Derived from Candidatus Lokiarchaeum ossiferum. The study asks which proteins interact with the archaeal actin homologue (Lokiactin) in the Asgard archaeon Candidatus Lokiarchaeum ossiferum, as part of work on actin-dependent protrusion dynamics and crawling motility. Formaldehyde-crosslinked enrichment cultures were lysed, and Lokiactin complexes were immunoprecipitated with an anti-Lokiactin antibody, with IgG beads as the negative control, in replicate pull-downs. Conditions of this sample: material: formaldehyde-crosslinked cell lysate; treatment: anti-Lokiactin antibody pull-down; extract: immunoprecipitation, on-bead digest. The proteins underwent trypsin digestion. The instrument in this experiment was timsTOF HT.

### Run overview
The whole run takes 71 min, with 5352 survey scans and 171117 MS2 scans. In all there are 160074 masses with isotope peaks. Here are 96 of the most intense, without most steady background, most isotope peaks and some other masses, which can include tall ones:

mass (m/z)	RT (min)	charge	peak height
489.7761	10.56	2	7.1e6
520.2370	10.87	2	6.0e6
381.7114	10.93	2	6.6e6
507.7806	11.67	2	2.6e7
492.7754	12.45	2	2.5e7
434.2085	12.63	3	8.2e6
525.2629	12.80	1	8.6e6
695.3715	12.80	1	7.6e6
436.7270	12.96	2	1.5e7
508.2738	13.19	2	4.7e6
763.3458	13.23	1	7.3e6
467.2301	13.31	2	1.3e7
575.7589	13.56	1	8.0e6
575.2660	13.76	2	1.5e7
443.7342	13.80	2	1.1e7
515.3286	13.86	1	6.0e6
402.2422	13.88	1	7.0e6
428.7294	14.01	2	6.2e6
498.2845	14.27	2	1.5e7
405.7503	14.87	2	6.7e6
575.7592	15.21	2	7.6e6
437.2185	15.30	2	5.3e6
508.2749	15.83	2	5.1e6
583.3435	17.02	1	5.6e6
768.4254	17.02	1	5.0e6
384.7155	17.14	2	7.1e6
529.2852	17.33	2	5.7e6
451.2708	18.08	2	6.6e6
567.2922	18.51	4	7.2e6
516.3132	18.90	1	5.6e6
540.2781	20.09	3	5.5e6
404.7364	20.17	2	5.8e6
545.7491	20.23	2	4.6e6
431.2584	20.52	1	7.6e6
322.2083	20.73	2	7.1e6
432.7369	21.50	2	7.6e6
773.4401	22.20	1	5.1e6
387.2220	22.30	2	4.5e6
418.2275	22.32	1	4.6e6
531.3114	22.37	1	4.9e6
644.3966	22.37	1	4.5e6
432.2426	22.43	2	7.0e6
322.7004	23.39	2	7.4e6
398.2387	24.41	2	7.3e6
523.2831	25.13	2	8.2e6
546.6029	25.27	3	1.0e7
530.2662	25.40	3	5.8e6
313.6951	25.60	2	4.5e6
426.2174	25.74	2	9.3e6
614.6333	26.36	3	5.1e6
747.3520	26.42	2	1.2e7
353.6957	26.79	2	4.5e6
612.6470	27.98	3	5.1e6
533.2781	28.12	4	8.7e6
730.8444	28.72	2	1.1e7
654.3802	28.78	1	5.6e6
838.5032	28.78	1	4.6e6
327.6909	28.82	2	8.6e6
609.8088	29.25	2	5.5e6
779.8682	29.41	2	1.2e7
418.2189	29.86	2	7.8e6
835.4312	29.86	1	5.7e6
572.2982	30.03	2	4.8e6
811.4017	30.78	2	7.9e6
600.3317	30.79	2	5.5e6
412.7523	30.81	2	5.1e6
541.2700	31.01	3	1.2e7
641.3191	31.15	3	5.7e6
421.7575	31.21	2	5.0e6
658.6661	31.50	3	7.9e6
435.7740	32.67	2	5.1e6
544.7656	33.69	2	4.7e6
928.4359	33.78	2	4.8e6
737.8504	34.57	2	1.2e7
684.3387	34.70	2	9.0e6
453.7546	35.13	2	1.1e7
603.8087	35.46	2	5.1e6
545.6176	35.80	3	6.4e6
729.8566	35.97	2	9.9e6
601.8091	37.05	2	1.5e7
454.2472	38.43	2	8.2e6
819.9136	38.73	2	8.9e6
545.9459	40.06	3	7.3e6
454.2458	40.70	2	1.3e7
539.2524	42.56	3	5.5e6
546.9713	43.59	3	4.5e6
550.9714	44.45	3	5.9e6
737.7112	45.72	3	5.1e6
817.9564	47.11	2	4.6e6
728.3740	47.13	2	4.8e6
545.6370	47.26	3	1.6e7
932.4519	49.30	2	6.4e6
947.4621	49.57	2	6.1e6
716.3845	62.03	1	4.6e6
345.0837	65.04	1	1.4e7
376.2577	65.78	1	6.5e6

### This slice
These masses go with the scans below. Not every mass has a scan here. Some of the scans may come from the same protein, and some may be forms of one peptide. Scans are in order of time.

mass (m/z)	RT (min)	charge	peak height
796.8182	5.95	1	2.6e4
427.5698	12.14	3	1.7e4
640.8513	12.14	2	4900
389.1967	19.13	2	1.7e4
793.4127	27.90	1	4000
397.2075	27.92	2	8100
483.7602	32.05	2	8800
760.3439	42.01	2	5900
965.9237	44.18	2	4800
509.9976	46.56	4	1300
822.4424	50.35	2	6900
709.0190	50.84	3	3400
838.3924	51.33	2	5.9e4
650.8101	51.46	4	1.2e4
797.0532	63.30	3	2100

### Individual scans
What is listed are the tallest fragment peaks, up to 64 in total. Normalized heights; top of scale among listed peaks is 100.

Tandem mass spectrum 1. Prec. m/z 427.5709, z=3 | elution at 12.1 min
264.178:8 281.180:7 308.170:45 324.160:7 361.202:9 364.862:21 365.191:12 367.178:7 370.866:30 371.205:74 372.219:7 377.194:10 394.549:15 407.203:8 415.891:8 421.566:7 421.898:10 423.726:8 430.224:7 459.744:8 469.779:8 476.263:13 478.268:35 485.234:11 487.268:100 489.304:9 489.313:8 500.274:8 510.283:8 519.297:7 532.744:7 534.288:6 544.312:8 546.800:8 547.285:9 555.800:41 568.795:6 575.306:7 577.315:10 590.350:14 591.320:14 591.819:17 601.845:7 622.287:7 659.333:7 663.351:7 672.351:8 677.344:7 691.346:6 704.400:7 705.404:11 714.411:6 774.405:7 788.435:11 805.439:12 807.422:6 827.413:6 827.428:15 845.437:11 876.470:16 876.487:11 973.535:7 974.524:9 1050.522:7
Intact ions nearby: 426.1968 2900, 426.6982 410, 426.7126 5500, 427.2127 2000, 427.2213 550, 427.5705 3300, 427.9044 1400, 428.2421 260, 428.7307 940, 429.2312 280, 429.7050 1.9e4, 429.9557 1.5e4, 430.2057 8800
Matched peaks: b3 308.17 | y3 361.20 | y10+++ 370.87 | internal-AHPA 377.19 | y11+++ 394.55 | internal-HPAT 407.20 | precursor-H2O+++ 421.57 | precursor-NH3+++ 421.90 | y8-NH3++ 430.22 | b5 476.26 | y9-H2O++ 478.27 | internal-PATNT 485.23 | y9++ 487.27 | y4 489.30 | b10++ 510.28 | y10-H2O++ 546.80 | y10-NH3++ 547.29 | y10++ 555.80 | b6 577.32 | y5 590.35 | y11++ 591.32 | y11++ M+1 591.82 | b7 691.35 | y6 704.40 | b8-H2O 774.41 | y7 805.44 | y8 876.47 | y9 973.54
Proposed sequence: VAHPATNTKVDK
Conf.: 99%

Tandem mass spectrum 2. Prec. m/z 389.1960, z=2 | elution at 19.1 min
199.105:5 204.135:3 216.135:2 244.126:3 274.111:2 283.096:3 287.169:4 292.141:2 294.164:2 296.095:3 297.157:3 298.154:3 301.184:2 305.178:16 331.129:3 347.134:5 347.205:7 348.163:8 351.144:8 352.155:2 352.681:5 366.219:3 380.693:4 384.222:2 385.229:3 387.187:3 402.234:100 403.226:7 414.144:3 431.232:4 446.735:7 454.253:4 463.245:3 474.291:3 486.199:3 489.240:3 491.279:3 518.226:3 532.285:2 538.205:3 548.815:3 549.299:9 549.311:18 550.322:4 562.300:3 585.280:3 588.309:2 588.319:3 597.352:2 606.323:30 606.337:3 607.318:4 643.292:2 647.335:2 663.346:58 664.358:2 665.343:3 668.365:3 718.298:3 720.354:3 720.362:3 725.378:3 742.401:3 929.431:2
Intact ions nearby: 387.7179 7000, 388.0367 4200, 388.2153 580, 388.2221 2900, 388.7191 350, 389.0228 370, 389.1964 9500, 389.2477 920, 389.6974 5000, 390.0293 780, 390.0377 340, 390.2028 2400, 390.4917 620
Matched peaks: internal-PT 199.11 | y2 204.14 | y3-H2O 287.17 | y3 305.18 | y4-H2O 384.22 | y4 402.23 | y5-NH3 532.29 | y5 549.30 | y6-H2O 588.32 | y6 606.32 | y7 663.35 | y8 720.36
Proposed sequence: GGGGFPTGK
Conf.: 99%
Source protein: 4Fe-4S ferredoxin-type domain-containing protein (NEF87_001208, A0ABY6HN34)

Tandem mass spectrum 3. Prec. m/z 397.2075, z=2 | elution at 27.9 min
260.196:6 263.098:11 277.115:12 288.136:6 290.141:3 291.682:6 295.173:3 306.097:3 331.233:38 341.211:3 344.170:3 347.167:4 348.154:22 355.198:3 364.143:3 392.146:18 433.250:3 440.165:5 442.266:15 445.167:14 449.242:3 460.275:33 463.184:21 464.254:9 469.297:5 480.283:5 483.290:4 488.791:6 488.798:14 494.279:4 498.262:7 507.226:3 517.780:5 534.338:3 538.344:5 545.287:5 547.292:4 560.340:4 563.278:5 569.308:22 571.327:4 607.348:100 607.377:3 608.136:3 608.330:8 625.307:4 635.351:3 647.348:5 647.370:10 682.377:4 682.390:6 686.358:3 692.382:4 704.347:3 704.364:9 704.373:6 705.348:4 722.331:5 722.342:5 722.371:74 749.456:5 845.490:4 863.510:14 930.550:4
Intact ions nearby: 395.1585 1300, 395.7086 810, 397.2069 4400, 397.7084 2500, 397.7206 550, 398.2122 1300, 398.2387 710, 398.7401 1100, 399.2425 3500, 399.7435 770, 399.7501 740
Matched peaks: y2 260.20 | internal-FE 277.12 | y5-H2O++ 295.17 | y3 331.23 | internal-FEA 348.15 | internal-DFE 392.15 | y4-H2O 442.27 | b4-H2O 445.17 | y4 460.28 | b4 463.18 | y5 607.35 | y6-H2O 704.36 | y6-NH3 705.35 | y6 722.37
Proposed sequence: ADFEAIK
Conf.: 99%
Source protein: Acetate--CoA ligase [ADP-forming] I subunit beta (NEF87_001575, A0ABY6HPF0)

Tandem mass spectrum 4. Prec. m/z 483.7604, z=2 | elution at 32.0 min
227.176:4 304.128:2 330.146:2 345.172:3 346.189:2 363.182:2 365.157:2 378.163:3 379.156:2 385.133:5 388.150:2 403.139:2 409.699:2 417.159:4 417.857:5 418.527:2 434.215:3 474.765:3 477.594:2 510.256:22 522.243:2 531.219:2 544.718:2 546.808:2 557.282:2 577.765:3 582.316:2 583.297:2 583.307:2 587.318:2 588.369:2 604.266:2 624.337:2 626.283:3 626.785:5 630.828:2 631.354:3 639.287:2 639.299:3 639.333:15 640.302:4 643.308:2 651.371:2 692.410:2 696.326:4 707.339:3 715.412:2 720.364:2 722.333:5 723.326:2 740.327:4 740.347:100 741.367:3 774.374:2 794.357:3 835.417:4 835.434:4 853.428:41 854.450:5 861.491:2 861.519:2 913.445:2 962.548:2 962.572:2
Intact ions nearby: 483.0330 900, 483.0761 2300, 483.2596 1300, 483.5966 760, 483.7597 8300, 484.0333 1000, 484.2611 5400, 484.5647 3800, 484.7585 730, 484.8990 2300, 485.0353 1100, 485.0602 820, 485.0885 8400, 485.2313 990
Matched peaks: b2 227.18 | y4 510.26 | y5 639.30 | y6-H2O 722.33 | y6-NH3 723.33 | y6 740.35 | y7-H2O 835.42 | y7 853.43
Proposed sequence: ILTEFESK
Conf.: 99%
Source protein: Acetate--CoA ligase [ADP-forming] I subunit beta (NEF87_001575, A0ABY6HPF0)

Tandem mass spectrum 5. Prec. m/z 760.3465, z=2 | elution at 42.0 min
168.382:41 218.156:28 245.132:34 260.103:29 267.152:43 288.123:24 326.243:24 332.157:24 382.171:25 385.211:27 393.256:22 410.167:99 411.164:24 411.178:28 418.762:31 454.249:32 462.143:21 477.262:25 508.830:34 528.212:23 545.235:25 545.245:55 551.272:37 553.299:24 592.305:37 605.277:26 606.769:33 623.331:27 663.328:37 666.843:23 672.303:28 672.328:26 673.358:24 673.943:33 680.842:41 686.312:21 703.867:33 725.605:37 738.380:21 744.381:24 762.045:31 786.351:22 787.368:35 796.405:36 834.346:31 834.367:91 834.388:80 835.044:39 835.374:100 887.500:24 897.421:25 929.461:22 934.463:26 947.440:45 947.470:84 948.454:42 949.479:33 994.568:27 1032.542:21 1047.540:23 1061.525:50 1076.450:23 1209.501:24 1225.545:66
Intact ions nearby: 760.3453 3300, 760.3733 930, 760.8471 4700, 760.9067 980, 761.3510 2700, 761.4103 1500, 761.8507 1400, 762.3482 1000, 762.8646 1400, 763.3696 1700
Matched peaks: a2 267.15 | a3 382.17 | b3 410.17 | y5 605.28 | b5 686.31 | b6 787.37 | y7 834.37 | b7-H2O 897.42 | y8-H2O 929.46 | y8 947.47 | y10 1225.55
Proposed sequence: FFDYITQC[+57.0215]SNPK
Conf.: 99%
Source protein: glycine--tRNA ligase (NEF87_004429, A0ABY6HX85)

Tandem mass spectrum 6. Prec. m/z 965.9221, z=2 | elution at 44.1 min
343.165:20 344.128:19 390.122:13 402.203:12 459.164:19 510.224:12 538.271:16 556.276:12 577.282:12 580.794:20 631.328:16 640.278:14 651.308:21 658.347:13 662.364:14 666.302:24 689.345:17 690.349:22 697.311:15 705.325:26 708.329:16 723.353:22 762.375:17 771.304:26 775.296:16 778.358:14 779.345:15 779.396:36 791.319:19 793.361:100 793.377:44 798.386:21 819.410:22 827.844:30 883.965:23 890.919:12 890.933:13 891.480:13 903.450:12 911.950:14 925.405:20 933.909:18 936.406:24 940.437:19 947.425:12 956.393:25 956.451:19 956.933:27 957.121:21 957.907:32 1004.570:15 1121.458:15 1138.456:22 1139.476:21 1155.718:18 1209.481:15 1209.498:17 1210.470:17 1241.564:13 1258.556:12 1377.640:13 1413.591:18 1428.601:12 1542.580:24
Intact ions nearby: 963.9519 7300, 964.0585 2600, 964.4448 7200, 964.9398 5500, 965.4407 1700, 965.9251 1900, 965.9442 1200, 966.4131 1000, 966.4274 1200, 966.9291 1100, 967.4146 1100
Matched peaks: b5 651.31 | b6-NH3 705.33 | y14++ 771.30 | y7 793.36 | y15++ 827.84 | precursor-H2O++ 956.93 | b10-NH3 1121.46 | b10 1138.46 | y11 1209.48
Proposed sequence: YIIM[+15.9949]NADEGDPGAFMDR
Conf.: 90%
Source protein: 4Fe-4S ferredoxin-type domain-containing protein (NEF87_001208, A0ABY6HN34)

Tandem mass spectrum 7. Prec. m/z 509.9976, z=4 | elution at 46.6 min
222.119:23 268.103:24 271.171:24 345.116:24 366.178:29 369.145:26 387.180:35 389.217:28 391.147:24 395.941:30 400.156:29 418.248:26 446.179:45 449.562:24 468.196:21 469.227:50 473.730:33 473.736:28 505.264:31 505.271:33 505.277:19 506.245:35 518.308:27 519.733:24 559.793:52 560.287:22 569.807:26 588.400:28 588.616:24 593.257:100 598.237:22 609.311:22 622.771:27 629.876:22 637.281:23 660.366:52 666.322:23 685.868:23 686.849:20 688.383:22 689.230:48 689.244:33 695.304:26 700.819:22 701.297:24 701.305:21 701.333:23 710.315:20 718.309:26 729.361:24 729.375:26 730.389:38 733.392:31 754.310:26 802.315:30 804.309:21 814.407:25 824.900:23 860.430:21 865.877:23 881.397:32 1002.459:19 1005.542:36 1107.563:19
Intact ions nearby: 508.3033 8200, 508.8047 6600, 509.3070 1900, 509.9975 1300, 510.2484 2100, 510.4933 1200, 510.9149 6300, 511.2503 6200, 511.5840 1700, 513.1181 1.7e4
Matched peaks: b5++ 345.12 | b3 400.16 | y3 418.25 | y4 505.27 | b8++ 519.73 | y9-H2O++ 559.79 | y9-NH3++ 560.29 | b9++ 593.26 | b5 689.23 | b11-H2O++ 701.31 | b11++ 710.32 | y12-H2O++ 730.39 | b6 802.32
Proposed sequence: FHDC[+57.0215]EIVHFFSLSDRK
Conf.: 99%
Source protein: Butyrate:acetyl-CoA coenzyme A-transferase (NEF87_002311, A0ABY6HRH6)

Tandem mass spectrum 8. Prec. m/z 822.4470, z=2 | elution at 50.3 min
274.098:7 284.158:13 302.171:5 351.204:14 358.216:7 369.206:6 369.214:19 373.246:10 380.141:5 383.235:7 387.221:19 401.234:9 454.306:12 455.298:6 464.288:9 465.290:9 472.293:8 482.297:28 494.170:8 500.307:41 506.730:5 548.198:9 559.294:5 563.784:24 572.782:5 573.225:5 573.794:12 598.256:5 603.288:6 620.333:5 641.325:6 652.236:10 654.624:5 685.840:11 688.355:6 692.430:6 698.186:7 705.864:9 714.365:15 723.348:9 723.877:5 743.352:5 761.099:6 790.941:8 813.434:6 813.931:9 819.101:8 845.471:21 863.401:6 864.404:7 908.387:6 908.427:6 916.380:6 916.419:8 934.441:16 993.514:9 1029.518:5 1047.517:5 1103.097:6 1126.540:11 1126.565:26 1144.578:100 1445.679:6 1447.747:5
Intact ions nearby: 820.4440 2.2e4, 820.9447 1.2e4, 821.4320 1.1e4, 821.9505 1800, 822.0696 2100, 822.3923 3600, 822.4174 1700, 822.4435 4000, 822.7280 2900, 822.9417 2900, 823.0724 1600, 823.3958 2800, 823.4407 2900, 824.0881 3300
Matched peaks: no assignments
Proposed sequence: no confident match

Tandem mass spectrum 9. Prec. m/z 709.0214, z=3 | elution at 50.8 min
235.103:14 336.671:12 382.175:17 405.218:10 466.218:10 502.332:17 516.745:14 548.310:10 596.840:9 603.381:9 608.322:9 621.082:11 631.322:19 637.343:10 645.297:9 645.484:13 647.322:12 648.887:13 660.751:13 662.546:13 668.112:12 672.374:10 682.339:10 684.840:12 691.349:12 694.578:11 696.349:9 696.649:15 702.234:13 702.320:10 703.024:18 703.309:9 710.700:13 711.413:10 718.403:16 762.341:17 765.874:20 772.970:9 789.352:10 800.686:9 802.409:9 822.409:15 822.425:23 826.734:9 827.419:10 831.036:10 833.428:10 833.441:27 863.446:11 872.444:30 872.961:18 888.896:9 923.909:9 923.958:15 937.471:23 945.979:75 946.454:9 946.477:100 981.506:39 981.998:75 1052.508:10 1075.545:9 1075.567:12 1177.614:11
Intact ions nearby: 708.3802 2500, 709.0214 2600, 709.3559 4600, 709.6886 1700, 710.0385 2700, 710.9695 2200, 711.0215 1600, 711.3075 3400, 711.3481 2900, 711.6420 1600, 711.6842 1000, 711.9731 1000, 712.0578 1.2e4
Matched peaks: b3 382.18 | b8-H2O++ 466.22 | y4 502.33 | b9-H2O++ 516.75 | y5 603.38 | precursor-H2O+++ 703.02 | y6 718.40 | y7 833.44 | y15-H2O++ 863.45 | y15++ 872.44 | y16-NH3++ 937.47 | y16++ 945.98 | y16++ M+1 946.48 | y17++ 981.51 | y9 1075.57
Proposed sequence: YAFTIDHTTLEDDTLTIR
Conf.: 90%
Source protein: glycine--tRNA ligase (NEF87_004429, A0ABY6HX85)

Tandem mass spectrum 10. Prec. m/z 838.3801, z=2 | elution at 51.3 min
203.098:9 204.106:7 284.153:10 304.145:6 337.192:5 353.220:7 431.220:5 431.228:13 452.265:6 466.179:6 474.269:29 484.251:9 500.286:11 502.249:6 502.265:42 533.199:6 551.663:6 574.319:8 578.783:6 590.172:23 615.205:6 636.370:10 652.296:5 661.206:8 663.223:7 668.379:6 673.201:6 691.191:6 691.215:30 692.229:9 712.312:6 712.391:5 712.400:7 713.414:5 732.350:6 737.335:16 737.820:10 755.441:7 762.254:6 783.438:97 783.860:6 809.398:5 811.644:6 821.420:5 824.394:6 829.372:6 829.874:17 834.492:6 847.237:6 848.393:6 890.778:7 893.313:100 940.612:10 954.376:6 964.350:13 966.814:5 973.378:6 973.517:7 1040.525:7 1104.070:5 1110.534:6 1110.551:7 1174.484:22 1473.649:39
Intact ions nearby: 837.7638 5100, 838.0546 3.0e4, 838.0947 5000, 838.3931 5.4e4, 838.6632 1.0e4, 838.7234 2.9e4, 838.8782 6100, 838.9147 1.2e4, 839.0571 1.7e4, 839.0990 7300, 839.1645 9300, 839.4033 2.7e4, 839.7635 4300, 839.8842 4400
Matched peaks: y3 304.15 | b4-H2O 337.19 | internal-PSVF 431.23 | a5 474.27 | b5-H2O 484.25 | b5 502.27 | internal-PC[+57.0215]C[+57.0215]GD 590.17 | internal-PC[+57.0215]C[+57.0215]GDT 691.22 | b7 712.40 | a8 755.44 | b8 783.44 | precursor-H2O++ 829.37 | precursor-NH3++ 829.87 | y8 893.31 | y9 964.35 | b10 1040.53 | y11 1174.48 | b14 1473.65
Proposed sequence: APSVFPLAPC[+57.0215]C[+57.0215]GDTPS
Conf.: 90%

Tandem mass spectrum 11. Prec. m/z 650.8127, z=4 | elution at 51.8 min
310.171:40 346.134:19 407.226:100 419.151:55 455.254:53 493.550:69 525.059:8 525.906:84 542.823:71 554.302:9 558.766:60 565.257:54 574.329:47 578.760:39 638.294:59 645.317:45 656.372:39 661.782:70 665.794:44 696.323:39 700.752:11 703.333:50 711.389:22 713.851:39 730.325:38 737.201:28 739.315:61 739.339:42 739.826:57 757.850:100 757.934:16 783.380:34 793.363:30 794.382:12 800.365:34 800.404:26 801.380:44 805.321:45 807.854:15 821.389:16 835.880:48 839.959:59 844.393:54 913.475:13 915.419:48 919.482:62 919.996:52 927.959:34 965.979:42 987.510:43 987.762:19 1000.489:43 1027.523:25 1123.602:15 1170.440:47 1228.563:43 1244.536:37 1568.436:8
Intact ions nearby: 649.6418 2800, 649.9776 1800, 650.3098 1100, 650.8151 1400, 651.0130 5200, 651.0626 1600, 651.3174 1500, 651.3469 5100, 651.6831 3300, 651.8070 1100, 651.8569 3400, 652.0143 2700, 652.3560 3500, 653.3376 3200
Matched peaks: y2 310.17 | b3-H2O 346.13 | y3 407.23 | b10++ 638.29 | b12-H2O++ 730.33 | b12++ 739.32 | b14++ 844.39 | y7 913.48 | y15-NH3++ 927.96 | y9 1123.60
Proposed sequence: FSEIDHFVYHDSPLIEYTPYK
Conf.: 90%
Source protein: Butyrate:acetyl-CoA coenzyme A-transferase (NEF87_002311, A0ABY6HRH6)

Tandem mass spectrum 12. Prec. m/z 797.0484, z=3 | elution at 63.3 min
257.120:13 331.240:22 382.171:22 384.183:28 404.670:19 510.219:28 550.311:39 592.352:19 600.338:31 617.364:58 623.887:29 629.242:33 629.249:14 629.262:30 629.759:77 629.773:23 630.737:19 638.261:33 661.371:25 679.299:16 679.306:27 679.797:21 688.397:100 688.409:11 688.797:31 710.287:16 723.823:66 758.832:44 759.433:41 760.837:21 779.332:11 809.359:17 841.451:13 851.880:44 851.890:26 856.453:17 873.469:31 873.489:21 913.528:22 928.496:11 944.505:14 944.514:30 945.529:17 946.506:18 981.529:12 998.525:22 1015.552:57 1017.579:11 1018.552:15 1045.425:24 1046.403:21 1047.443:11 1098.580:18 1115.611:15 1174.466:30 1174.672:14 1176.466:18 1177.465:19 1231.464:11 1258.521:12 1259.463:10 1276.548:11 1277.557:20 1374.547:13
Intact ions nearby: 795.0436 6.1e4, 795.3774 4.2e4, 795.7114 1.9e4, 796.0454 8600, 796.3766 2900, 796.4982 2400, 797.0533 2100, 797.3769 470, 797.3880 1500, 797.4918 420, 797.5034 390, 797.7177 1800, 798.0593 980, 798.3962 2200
Matched peaks: y7-NH3 600.34 | y7 617.36 | y8 688.40 | y9 759.43 | y10-NH3 856.45 | y10 873.47 | y11 944.51 | y12-NH3 998.53 | y12 1015.55 | b8 1045.43 | b9 1174.47
Proposed sequence: VPAFYC[+57.0215]C[+57.0215]FETVAANAAGASAALK
Conf.: 90%
Source protein: Pyruvate synthase subunit PorB (NEF87_002288, A0ABY6HR71)

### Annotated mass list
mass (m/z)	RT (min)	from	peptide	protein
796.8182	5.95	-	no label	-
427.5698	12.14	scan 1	VAHPATNTKVDK	-
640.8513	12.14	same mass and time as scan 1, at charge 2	VAHPATNTKVDK	-
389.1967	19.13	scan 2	GGGGFPTGK	4Fe-4S ferredoxin-type domain-containing protein (A0ABY6HN34)
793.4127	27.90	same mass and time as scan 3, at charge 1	ADFEAIK	Acetate--CoA ligase [ADP-forming] I subunit beta (A0ABY6HPF0)
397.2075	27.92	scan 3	ADFEAIK	Acetate--CoA ligase [ADP-forming] I subunit beta (A0ABY6HPF0)
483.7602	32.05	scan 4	ILTEFESK	Acetate--CoA ligase [ADP-forming] I subunit beta (A0ABY6HPF0)
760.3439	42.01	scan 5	FFDYITQC[+57.0215]SNPK	glycine--tRNA ligase (A0ABY6HX85)
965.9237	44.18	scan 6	YIIM[+15.9949]NADEGDPGAFMDR	4Fe-4S ferredoxin-type domain-containing protein (A0ABY6HN34)
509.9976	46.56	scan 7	FHDC[+57.0215]EIVHFFSLSDRK	Butyrate:acetyl-CoA coenzyme A-transferase (A0ABY6HRH6)
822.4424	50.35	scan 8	no label	-
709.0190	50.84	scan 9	YAFTIDHTTLEDDTLTIR	glycine--tRNA ligase (A0ABY6HX85)
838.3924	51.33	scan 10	APSVFPLAPC[+57.0215]C[+57.0215]GDTPS	-
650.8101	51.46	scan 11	FSEIDHFVYHDSPLIEYTPYK	Butyrate:acetyl-CoA coenzyme A-transferase (A0ABY6HRH6)
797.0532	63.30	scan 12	VPAFYC[+57.0215]C[+57.0215]FETVAANAAGASAALK	Pyruvate synthase subunit PorB (A0ABY6HR71)

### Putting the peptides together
- Scans 2 and 6: 2 peptides of 4Fe-4S ferredoxin-type domain-containing protein (NEF87_001208, A0ABY6HN34). These scans cover residues 205-213 and 229-245 of its 642 residues.
- Scans 3 and 4: 2 peptides of Acetate--CoA ligase [ADP-forming] I subunit beta (NEF87_001575, A0ABY6HPF0). These scans cover residues 18-25 and 184-190 of its 233 residues.
- Scans 5 and 9: 2 peptides of glycine--tRNA ligase (NEF87_004429, A0ABY6HX85). These scans cover residues 88-99 and 460-477 of its 516 residues.
- Scans 7 and 11: 2 peptides of Butyrate:acetyl-CoA coenzyme A-transferase (NEF87_002311, A0ABY6HRH6). These scans cover residues 56-71 and 180-200 of its 644 residues.